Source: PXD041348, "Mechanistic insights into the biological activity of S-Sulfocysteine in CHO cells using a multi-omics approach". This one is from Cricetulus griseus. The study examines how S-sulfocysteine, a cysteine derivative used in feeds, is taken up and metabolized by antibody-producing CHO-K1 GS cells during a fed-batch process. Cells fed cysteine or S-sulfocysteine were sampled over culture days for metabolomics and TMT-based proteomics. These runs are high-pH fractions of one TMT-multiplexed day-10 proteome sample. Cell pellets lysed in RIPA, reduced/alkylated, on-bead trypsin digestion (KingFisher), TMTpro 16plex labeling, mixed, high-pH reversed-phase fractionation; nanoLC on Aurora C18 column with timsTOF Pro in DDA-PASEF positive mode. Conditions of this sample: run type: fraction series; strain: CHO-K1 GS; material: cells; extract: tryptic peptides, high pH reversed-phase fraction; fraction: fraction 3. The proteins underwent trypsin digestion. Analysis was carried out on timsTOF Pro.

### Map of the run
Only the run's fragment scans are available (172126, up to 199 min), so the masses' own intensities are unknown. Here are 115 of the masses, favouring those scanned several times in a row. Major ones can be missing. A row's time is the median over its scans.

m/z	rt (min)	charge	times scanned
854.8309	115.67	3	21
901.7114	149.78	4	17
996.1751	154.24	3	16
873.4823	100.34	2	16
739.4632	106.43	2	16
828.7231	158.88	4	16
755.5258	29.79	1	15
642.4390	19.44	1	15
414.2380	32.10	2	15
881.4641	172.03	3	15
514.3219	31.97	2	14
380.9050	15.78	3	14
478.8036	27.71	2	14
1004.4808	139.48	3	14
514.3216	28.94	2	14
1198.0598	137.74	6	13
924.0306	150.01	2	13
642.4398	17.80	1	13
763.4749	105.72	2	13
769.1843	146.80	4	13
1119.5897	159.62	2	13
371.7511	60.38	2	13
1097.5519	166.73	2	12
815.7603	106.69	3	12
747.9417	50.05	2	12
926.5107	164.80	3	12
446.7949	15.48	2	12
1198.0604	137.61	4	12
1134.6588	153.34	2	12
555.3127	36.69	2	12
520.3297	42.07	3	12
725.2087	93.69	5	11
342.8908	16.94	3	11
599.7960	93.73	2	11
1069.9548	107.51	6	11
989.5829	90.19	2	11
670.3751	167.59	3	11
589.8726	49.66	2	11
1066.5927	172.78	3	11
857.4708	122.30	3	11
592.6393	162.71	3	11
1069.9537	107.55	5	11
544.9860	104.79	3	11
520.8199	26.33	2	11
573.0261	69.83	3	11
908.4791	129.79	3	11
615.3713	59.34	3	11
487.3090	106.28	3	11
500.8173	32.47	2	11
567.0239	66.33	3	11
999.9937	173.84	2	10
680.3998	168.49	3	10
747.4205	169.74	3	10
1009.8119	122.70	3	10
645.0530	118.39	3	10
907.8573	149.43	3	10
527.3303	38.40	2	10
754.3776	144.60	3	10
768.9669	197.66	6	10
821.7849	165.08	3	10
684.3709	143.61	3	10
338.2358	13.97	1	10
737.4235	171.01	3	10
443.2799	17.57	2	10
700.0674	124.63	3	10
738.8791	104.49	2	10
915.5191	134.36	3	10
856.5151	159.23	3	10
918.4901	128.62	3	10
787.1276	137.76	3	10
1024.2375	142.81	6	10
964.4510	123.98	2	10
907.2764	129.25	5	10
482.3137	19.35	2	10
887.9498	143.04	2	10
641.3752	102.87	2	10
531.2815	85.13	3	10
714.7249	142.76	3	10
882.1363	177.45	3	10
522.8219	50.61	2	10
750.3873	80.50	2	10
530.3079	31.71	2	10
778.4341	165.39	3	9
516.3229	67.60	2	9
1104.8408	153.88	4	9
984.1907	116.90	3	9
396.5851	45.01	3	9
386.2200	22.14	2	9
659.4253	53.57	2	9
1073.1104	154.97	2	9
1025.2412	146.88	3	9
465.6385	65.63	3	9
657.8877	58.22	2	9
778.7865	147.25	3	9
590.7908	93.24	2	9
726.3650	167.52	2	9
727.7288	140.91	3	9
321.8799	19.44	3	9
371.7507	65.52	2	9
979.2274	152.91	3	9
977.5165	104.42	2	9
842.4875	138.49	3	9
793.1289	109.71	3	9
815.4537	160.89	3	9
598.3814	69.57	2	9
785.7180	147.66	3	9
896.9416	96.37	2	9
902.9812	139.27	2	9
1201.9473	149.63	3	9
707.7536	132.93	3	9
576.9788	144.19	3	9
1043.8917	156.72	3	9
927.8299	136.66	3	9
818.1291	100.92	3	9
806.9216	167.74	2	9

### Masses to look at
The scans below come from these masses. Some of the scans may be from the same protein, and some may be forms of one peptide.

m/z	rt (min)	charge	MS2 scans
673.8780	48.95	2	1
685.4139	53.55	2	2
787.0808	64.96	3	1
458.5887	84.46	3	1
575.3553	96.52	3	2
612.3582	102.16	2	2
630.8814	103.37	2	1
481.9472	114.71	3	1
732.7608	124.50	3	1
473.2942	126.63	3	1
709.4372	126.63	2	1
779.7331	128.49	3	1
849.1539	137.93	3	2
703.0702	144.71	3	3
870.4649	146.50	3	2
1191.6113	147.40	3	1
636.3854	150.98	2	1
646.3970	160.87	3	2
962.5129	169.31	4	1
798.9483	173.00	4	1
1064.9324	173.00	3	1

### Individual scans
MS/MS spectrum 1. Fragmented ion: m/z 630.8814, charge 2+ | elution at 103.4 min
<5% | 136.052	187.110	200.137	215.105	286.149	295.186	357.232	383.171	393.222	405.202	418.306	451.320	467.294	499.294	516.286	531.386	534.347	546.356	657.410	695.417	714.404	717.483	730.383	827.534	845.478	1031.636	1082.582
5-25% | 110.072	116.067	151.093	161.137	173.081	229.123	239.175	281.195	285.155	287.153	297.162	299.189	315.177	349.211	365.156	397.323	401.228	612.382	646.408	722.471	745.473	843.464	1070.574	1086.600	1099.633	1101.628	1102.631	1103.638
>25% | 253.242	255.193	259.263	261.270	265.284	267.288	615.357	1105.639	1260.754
Assignment: [+304.2071]-LLDVVNQR (90%)
Source protein: [F-actin]-monooxygenase MICAL1 (Mical1, A0A9J7JDS3)
Fragment assignments: 1260.754 precursor | 615.357 y5 | 646.408 b3 | 745.473 b4 | 843.464 y7 | 418.306 b1 | 286.149 y2-NH3 | 516.286 y4 | 717.483 a4 | 730.383 y6 | 531.386 b2

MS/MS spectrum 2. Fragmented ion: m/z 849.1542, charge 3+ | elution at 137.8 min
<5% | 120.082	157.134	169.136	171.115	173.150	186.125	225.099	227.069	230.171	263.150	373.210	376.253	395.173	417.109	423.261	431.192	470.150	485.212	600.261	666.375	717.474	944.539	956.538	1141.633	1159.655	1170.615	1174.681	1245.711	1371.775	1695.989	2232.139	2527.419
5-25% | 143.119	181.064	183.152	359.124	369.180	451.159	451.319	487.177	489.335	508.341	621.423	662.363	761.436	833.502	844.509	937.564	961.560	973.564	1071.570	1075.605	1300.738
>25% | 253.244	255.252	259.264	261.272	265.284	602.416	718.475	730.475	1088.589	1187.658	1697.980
Assignment: [+304.2071]-ALLQNEDVIAVNQDPLGK[+304.2071] (99%)
Source protein: Alpha-galactosidase (Gla, A0A8C2QMJ7)
Fragment assignments: 718.475 y4 | 1088.589 b7 | 1187.658 b8 | 602.416 b3 | 730.475 b4 | 833.502 y5 | 508.341 y2 | 973.564 b6 | 489.335 b2 | 1075.605 y7 | 844.509 b5 | 1071.570 b7-NH3 | 487.177 int. QNED | 1300.738 b9 | 621.423 y3 | 961.560 y6 | 451.319 y1 | 1371.775 b10 | 1159.655 a8 | 944.539 y6-NH3 | 376.253 b1 | 1174.681 y8 | 1245.711 y9 | 956.538 b6-NH3

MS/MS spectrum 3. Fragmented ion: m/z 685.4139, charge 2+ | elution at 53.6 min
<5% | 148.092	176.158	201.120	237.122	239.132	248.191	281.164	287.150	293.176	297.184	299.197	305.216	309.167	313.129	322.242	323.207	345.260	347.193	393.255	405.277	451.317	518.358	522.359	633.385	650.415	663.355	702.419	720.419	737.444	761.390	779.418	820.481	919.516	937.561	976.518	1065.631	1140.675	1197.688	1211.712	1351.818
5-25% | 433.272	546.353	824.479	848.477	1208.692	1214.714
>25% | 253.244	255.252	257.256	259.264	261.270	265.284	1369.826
Assignment: [+304.2071]-QISSQAK[+304.2071] (90%)
Source protein: Alpha-galactosidase (Gla, A0A8C2QMJ7)
Fragment assignments: 1369.826 precursor | 824.479 y5 | 433.272 b1 | 848.477 b5 | 546.353 b2 | 937.561 y6 | 919.516 b6 | 737.444 y4 | 633.385 b3 | 451.317 y1 | 522.359 y2 | 720.419 b4 | 650.415 y3 | 405.277 a1 | 305.216 cleaved tag | 820.481 a5 | 518.358 a2

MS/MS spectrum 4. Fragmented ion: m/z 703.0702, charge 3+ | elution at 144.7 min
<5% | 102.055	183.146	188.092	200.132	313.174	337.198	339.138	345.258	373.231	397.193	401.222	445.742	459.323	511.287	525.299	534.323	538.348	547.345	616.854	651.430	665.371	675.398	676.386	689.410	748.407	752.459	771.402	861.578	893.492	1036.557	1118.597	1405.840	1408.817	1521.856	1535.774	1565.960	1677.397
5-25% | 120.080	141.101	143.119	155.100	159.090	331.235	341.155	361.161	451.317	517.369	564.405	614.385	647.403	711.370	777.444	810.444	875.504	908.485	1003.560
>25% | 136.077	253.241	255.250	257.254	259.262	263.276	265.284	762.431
Assignment: [+304.2071]-ATGIDLENIVYYK[+304.2071] (99%)
Source protein: [F-actin]-monooxygenase MICAL1 (Mical1, A0A9J7JDS3)
Fragment assignments: 762.431 b5 | 136.077 imm(Y) | 451.317 y1 | 614.385 y2 | 875.504 b6 | 777.444 y3 | 647.403 b4 | 1118.597 b8 | 534.323 b3 | 525.299 y10^3+ | 102.055 imm(E) | 616.854 y7^2+

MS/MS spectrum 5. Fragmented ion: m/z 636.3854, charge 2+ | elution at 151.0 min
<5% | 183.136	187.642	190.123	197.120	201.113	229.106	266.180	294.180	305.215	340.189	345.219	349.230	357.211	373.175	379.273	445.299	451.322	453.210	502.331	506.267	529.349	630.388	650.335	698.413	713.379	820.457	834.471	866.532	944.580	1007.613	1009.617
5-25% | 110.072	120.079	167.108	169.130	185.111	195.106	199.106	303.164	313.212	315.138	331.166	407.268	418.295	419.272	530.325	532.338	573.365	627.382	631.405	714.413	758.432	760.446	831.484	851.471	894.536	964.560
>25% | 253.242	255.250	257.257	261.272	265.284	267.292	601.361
Assignment: not identified

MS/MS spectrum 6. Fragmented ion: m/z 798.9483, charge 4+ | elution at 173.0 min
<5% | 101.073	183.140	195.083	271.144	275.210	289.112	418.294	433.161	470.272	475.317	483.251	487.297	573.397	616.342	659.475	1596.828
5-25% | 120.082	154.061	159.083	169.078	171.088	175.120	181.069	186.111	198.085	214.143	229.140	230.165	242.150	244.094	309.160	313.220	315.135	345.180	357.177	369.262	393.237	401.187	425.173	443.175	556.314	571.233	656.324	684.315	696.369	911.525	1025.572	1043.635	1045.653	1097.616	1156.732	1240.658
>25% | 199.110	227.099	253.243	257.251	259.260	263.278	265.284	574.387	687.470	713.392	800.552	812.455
Assignment: [+304.2071]-LGVLLQDLPETDQLLGSANVVPEALQR (99%)
Source protein: [F-actin]-monooxygenase MICAL1 (Mical1, A0A9J7JDS3)
Fragment assignments: 713.392 y6 | 687.470 b4 | 574.387 b3 | 800.552 b5 | 812.455 y7 | 175.120 y1 | 1043.635 b7 | 684.315 int. PETDQL | 357.177 int. LQD | 911.525 y8 | 1025.572 y9 | 571.233 int. PETDQ | 1156.732 b8 | 443.175 int. PETD | 1240.658 y12 | 244.094 int. QD | 242.150 int. LQ | 696.369 y6-NH3 | 418.294 b1 | 487.297 y4 | 475.317 b2 | 616.342 y5 | 470.272 y4-NH3 | 659.475 a4

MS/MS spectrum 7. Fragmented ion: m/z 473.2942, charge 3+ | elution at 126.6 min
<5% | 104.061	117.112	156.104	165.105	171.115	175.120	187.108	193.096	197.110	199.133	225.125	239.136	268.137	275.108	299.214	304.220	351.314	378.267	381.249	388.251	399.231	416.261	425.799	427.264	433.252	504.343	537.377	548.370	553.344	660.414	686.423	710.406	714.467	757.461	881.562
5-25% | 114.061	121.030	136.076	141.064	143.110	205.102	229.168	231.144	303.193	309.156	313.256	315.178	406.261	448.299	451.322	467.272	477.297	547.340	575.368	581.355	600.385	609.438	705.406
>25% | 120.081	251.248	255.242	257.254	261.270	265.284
Assignment: [+304.2071]-TAVELALLGAR (90%)
Source protein: [F-actin]-monooxygenase MICAL1 (Mical1, A0A9J7JDS3)
Fragment assignments: 705.406 b4 | 477.297 b2 | 406.261 b1 | 600.385 y6 | 416.261 y4 | 378.267 a1 | 175.120 y1 | 548.370 a3 | 399.231 y4-NH3

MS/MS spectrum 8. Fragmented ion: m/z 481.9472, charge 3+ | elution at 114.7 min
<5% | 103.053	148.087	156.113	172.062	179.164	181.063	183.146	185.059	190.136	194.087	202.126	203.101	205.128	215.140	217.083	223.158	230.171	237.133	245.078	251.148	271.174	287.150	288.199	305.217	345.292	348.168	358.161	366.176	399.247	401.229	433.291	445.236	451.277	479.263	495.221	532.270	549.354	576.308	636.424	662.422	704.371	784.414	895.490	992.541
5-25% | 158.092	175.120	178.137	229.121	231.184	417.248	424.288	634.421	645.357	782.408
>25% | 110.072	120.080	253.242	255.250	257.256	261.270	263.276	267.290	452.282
Assignment: [+304.2071]-FPLHLDEIR (99%)
Source protein: carnosine N-methyltransferase (I79_024686, G3ILC2)
Fragment assignments: 110.072 imm(H) | 120.080 imm(F) | 452.282 b1 | 424.288 a1 | 645.357 y5 | 175.120 y1 | 417.248 y3 | 158.092 y1-NH3 | 782.408 y6 | 634.421 a3 | 532.270 y4 | 288.199 y2 | 495.221 int. HLDE | 366.176 int. HLD | 895.490 y7 | 217.083 int. DE-CO | 662.422 b3 | 245.078 int. DE | 479.263 int. LHLD | 271.174 y2-NH3 | 992.541 y8 | 251.148 int. LH | 576.308 int. PLHLD | 358.161 int. LDE

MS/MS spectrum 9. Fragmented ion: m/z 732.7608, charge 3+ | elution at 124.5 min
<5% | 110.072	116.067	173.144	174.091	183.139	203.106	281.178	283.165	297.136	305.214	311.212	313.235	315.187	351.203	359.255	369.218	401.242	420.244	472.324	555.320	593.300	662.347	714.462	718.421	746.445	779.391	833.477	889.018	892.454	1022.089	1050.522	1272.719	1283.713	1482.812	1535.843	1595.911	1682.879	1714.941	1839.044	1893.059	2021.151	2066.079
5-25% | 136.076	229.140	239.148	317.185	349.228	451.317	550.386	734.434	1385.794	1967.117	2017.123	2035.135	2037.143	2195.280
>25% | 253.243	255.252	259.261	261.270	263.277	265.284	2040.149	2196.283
Assignment: [+304.2071]-DLETEGTK[+304.2071]LELALR (90%)
Source protein: [F-actin]-monooxygenase MICAL1 (Mical1, A0A9J7JDS3)
Fragment assignments: 889.018 y13^2+ | 1482.812 b8 | 1595.911 b9 | 472.324 y4 | 1050.522 b7 | 555.320 y12^3+ | 305.214 cleaved tag | 892.454 b5 | 420.244 b1

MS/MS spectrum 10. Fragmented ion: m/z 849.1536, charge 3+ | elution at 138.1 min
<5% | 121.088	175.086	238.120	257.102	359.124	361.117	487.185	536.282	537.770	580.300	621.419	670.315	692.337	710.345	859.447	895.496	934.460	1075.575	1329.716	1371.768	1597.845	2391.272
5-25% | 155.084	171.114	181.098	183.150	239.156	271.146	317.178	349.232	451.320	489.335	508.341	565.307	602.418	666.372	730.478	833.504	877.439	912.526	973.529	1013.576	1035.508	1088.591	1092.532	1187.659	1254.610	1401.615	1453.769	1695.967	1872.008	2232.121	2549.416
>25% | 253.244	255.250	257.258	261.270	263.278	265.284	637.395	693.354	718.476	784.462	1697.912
The same precursor as scan 2 and at about the same time. Recurring here: that scan's b7, b8, b10, y1, y2, y3, y4 and y5.
Assignment: [+304.2071]-ALLQNEDVIAVNQDPLGK[+304.2071] (99%)
Source protein: Alpha-galactosidase (Gla, A0A8C2QMJ7)
Fragment assignments: 718.476 y4 | 1088.591 b7 | 730.478 b4 | 451.320 y1 | 602.418 b3 | 1187.659 b8 | 508.341 y2 | 833.504 y5 | 489.335 b2 | 1371.768 b10 | 621.419 y3

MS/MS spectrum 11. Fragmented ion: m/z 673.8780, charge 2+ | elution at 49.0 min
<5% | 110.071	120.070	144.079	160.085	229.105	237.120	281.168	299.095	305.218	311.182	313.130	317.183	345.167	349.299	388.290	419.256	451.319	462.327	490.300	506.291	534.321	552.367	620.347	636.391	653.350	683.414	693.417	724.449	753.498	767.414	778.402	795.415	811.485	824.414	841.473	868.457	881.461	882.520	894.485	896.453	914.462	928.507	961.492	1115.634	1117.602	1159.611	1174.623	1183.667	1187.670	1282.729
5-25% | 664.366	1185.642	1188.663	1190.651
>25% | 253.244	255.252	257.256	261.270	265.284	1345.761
Assignment: [+304.2071]-NSGTMTK[+304.2071] (90%)
Source protein: [F-actin]-monooxygenase MICAL1 (Mical1, A0A9J7JDS3)
Fragment assignments: 664.366 b4 | 896.453 b6 | 451.319 y1 | 928.507 y6 | 841.473 y5 | 683.414 y3 | 552.367 y2 | 419.256 b1 | 767.414 y4-NH3 | 506.291 b2 | 868.457 a6

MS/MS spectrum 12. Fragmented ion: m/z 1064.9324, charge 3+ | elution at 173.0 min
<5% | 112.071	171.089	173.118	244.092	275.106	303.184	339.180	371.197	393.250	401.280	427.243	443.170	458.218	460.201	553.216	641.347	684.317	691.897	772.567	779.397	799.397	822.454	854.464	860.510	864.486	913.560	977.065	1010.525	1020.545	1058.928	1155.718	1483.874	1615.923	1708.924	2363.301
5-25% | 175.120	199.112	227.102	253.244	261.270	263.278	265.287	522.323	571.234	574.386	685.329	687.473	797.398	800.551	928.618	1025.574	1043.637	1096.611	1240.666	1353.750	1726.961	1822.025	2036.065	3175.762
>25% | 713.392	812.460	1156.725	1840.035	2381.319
The same neutral mass as scan 6, at another charge and at about the same time. Recurring here: that scan's b5, b7, b8, y1, y6, y7, y9 and y12.
Assignment: [+304.2071]-LGVLLQDLPETDQLLGSANVVPEALQR (99%)
Source protein: [F-actin]-monooxygenase MICAL1 (Mical1, A0A9J7JDS3)
Fragment assignments: 713.392 y6 | 1840.035 b14 | 2381.319 b20 | 812.460 y7 | 1156.725 b8 | 1240.666 y12 | 571.234 int. PETDQ | 800.551 b5 | 1025.574 y9 | 1726.961 b13 | 928.618 b6 | 687.473 b4 | 1096.611 y10 | 175.120 y1 | 227.102 int. PE | 574.386 b3 | 1353.750 y13 | 1822.025 b14-H2O | 1043.637 b7 | 684.317 int. PETDQL | 1483.874 b11 | 1058.928 precursor-H2O^3+ | 1708.924 b13-H2O | 2363.301 b20-H2O | 244.092 int. QD | 772.567 a5 | 1010.525 y19-NH3^2+

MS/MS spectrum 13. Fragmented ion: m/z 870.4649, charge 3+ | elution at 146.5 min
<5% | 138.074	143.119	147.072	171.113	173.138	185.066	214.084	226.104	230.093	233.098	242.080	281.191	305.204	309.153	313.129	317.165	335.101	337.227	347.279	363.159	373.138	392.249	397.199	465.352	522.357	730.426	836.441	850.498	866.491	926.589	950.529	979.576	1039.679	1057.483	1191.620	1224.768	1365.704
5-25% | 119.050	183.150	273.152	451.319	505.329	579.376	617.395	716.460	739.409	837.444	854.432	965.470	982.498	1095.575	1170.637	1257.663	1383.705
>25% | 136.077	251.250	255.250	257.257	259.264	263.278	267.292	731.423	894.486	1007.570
Assignment: [+304.2071]-SLPEYLYSSGLLQDC[+57.0215]GAK[+304.2071] (99%)
Source protein: Acyl-coenzyme A thioesterase MBLAC2 (Mblac2, G3HL72)
Fragment assignments: 136.077 imm(Y) | 894.486 b5 | 1007.570 b6 | 731.423 b4 | 854.432 y5 | 739.409 y4 | 982.498 y6 | 1170.637 b7 | 505.329 b2 | 1257.663 b8 | 579.376 y3 | 451.319 y1 | 1383.705 b10-H2O | 965.470 y6-NH3 | 1095.575 y7 | 522.357 y2 | 866.491 a5 | 171.113 int. GL | 979.576 a6 | 392.249 b1 | 143.119 int. GL-CO

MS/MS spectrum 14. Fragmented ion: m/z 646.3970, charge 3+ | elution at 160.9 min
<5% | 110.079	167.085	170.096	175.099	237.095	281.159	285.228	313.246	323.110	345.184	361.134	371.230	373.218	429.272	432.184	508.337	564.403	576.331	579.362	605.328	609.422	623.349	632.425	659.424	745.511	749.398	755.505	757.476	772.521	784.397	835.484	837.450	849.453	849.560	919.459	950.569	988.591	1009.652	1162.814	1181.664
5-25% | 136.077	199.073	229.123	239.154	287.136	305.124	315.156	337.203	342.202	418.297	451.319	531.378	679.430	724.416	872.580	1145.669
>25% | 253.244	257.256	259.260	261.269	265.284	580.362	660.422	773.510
Assignment: [+304.2071]-LIELVDTGLVEK[+304.2071] (99%)
Source protein: Acyl-coenzyme A thioesterase MBLAC2 (Mblac2, G3HL72)
Fragment assignments: 660.422 b3 | 773.510 b4 | 580.362 y2 | 679.430 y3 | 451.319 y1 | 531.378 b2 | 872.580 b5 | 418.297 b1 | 1145.669 b8 | 342.202 int. ELV | 745.511 a4 | 371.230 int. TGLV | 632.425 a3 | 755.505 b4-H2O

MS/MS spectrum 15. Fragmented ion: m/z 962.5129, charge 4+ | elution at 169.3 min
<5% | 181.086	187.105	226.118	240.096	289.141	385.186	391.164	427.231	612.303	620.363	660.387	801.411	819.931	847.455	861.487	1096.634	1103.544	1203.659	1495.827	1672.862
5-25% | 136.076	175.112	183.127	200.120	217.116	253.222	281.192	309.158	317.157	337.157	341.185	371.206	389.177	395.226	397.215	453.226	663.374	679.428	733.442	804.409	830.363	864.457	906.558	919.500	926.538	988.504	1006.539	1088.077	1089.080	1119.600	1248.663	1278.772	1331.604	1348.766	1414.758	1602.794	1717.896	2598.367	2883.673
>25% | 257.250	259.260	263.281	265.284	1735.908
Assignment: [+304.2071]-EVSLADSIEPAQGAPGALTPPENPTAQQIMQLLR (90%)
Source protein: Golgin subfamily A member 2 isoform X2 (Golga2, A0A9J7G9E8)
Fragment assignments: 1735.908 y15 | 733.442 b4 | 919.500 b6 | 1248.663 b9 | 1717.896 y15-H2O | 1088.077 y20^2+ | 1006.539 b7 | 1119.600 b8 | 226.118 int. GAP | 620.363 b3 | 819.931 y14^2+ | 1672.862 b14 | 660.387 y5

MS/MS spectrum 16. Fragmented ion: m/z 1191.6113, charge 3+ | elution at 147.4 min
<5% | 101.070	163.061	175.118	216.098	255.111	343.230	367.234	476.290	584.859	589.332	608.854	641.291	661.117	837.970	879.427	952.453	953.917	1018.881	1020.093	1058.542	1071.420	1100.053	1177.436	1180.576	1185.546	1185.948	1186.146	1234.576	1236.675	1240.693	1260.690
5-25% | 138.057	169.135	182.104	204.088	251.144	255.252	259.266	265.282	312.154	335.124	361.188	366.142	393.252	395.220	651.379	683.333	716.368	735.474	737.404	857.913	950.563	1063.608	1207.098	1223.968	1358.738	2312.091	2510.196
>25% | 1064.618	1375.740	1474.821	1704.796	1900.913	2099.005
Assignment: [+304.2071]-FLAVSQNPVDVPTPVPTGSQGFGAADQQGDLR (90%)
Source protein: Golgin subfamily A member 2 isoform X2 (Golga2, A0A9J7G9E8)
Fragment assignments: 2099.005 y21 | 1704.796 y17 | 1375.740 b10 | 1474.821 b11 | 1064.618 b7 | 1900.913 y19 | 1358.738 b10-NH3 | 950.563 b6 | 312.154 int. PVD | 735.474 b4 | 716.368 y6 | 175.118 y1 | 216.098 int. SQ | 1185.948 precursor-NH3^3+ | 1234.576 y12 | 101.070 imm(Q)

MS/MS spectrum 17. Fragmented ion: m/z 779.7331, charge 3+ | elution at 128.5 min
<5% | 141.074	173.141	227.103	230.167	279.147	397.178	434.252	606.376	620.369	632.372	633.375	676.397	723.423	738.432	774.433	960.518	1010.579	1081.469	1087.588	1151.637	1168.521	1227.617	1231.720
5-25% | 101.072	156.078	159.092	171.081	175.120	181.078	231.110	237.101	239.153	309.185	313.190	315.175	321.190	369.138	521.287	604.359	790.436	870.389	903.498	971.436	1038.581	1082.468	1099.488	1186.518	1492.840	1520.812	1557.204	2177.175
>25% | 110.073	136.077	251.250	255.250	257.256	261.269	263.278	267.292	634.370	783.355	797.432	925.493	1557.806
Assignment: [+304.2071]-ESLYQLLSQTSPENMHR (99%)
Source protein: [F-actin]-monooxygenase MICAL1 (Mical1, A0A9J7JDS3)
Fragment assignments: 136.077 imm(Y) | 634.370 b3 | 797.432 b4 | 925.493 b5 | 783.355 y6 | 110.073 imm(H) | 971.436 y8 | 1186.518 y10 | 870.389 y7 | 175.120 y1 | 1038.581 b6 | 521.287 b2 | 101.072 imm(Q) | 1099.488 y9 | 1082.468 y9-NH3 | 434.252 b1 | 1010.579 a6 | 1168.521 y10-H2O | 227.103 int. PE | 606.376 a3 | 1081.469 y9-H2O

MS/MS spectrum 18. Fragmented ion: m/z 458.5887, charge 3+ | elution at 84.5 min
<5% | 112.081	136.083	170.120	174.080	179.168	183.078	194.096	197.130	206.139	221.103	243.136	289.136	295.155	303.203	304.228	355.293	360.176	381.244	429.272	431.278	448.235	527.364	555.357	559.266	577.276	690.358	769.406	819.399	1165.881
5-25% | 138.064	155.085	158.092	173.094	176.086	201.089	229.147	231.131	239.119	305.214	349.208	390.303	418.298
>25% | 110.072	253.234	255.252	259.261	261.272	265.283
Assignment: [+304.2071]-LHEIEAAMR (99%)
Source protein: [F-actin]-monooxygenase MICAL1 (Mical1, A0A9J7JDS3)
Fragment assignments: 110.072 imm(H) | 418.298 b1 | 390.303 a1 | 158.092 y1-NH3 | 305.214 cleaved tag | 577.276 y5 | 448.235 y4 | 555.357 b2 | 819.399 y7 | 690.358 y6 | 527.364 a2 | 559.266 y5-H2O

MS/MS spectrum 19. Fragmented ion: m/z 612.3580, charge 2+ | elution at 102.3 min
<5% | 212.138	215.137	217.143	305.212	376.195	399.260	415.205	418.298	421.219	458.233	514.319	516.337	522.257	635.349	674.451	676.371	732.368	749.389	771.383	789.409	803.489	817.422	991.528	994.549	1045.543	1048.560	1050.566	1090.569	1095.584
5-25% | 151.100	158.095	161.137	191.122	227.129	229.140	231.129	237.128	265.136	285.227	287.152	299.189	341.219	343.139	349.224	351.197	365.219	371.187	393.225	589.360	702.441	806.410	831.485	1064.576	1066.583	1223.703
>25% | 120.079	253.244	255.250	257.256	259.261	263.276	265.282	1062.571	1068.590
Assignment: [+304.2071]-LGNLEFAR (90%)
Source protein: [F-actin]-monooxygenase MICAL1 (Mical1, A0A9J7JDS3)
Fragment assignments: 120.079 imm(F) | 158.095 y1-NH3 | 589.360 b3 | 1223.703 precursor | 806.410 y7 | 702.441 b4 | 393.225 y3 | 831.485 b5 | 418.298 b1 | 376.195 y3-NH3 | 749.389 y6 | 522.257 y4 | 635.349 y5 | 803.489 a5 | 732.368 y6-NH3 | 305.212 cleaved tag | 674.451 a4

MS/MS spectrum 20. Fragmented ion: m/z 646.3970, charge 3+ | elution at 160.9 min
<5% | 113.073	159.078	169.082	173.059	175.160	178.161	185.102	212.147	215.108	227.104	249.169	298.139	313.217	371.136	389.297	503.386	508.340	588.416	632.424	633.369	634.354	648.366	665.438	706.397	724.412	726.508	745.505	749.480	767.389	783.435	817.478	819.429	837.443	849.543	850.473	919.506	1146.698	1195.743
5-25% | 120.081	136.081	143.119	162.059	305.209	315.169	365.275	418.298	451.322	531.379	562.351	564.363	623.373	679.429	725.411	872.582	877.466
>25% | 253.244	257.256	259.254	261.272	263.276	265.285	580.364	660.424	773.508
Same precursor as scan 14 and at about the same time. Shared peaks include scan 14's b1, b2, b3, b4, b5, y1, y2 and y3.
Assignment: [+304.2071]-LIELVDTGLVEK[+304.2071] (99%)
Source protein: Acyl-coenzyme A thioesterase MBLAC2 (Mblac2, G3HL72)
Fragment assignments: 660.424 b3 | 773.508 b4 | 580.364 y2 | 531.379 b2 | 418.298 b1 | 679.429 y3 | 451.322 y1 | 872.582 b5 | 562.351 y2-H2O | 632.424 a3 | 849.543 y5 | 503.386 a2

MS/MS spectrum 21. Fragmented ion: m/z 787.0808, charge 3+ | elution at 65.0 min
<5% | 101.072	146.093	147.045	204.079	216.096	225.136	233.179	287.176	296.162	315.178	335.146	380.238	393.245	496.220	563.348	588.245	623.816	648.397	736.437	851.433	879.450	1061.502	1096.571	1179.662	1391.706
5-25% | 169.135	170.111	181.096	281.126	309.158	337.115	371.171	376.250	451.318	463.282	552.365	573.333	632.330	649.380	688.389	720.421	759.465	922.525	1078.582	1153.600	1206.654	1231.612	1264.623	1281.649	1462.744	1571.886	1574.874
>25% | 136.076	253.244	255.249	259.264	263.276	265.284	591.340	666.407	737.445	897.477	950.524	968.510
Assignment: [+304.2071]-ASQPVYQQGQAC[+57.0215]ANTK[+304.2071] (99%)
Source protein: [F-actin]-monooxygenase MICAL1 (Mical1, A0A9J7JDS3)
Fragment assignments: 591.340 b3 | 136.076 imm(Y) | 950.524 b6 | 737.445 y4 | 666.407 y3 | 897.477 y5 | 968.510 y6 | 552.365 y2 | 451.318 y1 | 1078.582 b7 | 1462.744 b11 | 688.389 b4 | 463.282 b2 | 1153.600 y8 | 573.333 b3-H2O | 1281.649 y9 | 649.380 y3-NH3 | 720.421 y4-NH3 | 1264.623 y9-NH3 | 922.525 a6 | 376.250 b1 | 101.072 imm(Q) | 1096.571 y7 | 563.348 a3 | 216.096 int. SQ | 1391.706 b10 | 648.397 y3-H2O

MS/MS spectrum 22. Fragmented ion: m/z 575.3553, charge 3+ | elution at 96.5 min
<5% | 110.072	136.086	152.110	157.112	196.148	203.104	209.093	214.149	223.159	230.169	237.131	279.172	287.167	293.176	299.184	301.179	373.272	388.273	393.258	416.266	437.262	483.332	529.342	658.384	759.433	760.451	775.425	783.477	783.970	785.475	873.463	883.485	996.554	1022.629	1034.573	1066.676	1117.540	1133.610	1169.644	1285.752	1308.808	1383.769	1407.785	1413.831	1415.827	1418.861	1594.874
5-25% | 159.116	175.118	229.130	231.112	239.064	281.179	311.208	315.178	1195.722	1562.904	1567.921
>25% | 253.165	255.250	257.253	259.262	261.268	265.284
Assignment: [+304.2071]-DK[+304.2071]LTELQLR (90%)
Source protein: Transmembrane emp24 domain-containing protein 4 (Tmed4, G3HMB2)
Fragment assignments: 175.118 y1 | 1195.722 b5 | 759.433 y6 | 529.342 y4 | 658.384 y5 | 416.266 y3 | 1066.676 b4 | 1308.808 b6 | 1418.861 b7-H2O

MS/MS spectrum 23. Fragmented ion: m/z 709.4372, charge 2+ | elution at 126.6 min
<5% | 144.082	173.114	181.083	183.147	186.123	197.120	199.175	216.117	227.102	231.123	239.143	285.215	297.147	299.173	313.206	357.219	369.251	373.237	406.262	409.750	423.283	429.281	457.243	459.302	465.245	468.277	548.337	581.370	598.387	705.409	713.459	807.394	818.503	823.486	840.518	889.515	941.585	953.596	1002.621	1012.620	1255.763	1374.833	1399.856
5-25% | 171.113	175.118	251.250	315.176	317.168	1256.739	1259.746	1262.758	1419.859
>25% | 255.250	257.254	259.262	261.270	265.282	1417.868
The same neutral mass as scan 7, at another charge and at about the same time. Shared peaks include that scan's b1, b4 and y1.
Assignment: [+304.2071]-TAVELALLGAR (90%)
Source protein: [F-actin]-monooxygenase MICAL1 (Mical1, A0A9J7JDS3)
Fragment assignments: 1417.868 precursor | 175.118 y1 | 713.459 y7 | 889.515 b6 | 1012.620 y10 | 1002.621 b7 | 705.409 b4 | 818.503 b5 | 406.262 b1 | 941.585 y9

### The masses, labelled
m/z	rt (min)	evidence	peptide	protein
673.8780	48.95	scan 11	[+304.2071]-NSGTMTK[+304.2071]	Mical1
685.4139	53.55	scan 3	[+304.2071]-QISSQAK[+304.2071]	Gla
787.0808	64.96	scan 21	[+304.2071]-ASQPVYQQGQAC[+57.0215]ANTK[+304.2071]	Mical1
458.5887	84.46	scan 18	[+304.2071]-LHEIEAAMR	Mical1
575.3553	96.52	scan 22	[+304.2071]-DK[+304.2071]LTELQLR	Tmed4
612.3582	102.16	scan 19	[+304.2071]-LGNLEFAR	Mical1
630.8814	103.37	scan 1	[+304.2071]-LLDVVNQR	Mical1
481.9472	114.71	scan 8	[+304.2071]-FPLHLDEIR	carnosine N-methyltransferase (G3ILC2)
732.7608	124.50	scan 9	[+304.2071]-DLETEGTK[+304.2071]LELALR	Mical1
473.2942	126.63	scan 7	[+304.2071]-TAVELALLGAR	Mical1
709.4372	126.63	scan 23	[+304.2071]-TAVELALLGAR	Mical1
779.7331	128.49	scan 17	[+304.2071]-ESLYQLLSQTSPENMHR	Mical1
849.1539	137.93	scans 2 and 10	[+304.2071]-ALLQNEDVIAVNQDPLGK[+304.2071]	Gla
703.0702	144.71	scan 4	[+304.2071]-ATGIDLENIVYYK[+304.2071]	Mical1
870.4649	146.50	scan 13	[+304.2071]-SLPEYLYSSGLLQDC[+57.0215]GAK[+304.2071]	Mblac2
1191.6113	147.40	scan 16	[+304.2071]-FLAVSQNPVDVPTPVPTGSQGFGAADQQGDLR	Golga2
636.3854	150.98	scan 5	not assigned	-
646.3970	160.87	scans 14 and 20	[+304.2071]-LIELVDTGLVEK[+304.2071]	Mblac2
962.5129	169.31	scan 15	[+304.2071]-EVSLADSIEPAQGAPGALTPPENPTAQQIMQLLR	Golga2
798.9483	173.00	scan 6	[+304.2071]-LGVLLQDLPETDQLLGSANVVPEALQR	Mical1
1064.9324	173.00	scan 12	[+304.2071]-LGVLLQDLPETDQLLGSANVVPEALQR	Mical1

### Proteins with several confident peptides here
- Scans 1, 4, 6, 7, 9, 11, 12, 17, 18, 19, 21 and 23: 10 peptides of [F-actin]-monooxygenase MICAL1 (Mical1, A0A9J7JDS3). These scans cover residues 71-86, 99-109, 276-288, 306-332, 346-353, 437-453, 886-892, 922-944 and 1024-1031 of its 1054 residues.
- Scans 2, 3 and 10: 2 peptides of Alpha-galactosidase (Gla, A0A8C2QMJ7). These scans cover residues 304-328 of its 422 residues.
- Scans 13, 14 and 20: 2 peptides of Acyl-coenzyme A thioesterase MBLAC2 (Mblac2, G3HL72). These scans cover residues 52-69 and 215-226 of its 279 residues.
- Scans 15 and 16: 2 peptides of Golgin subfamily A member 2 isoform X2 (Golga2, A0A9J7G9E8). These scans cover residues 945-1010 of its 1044 residues.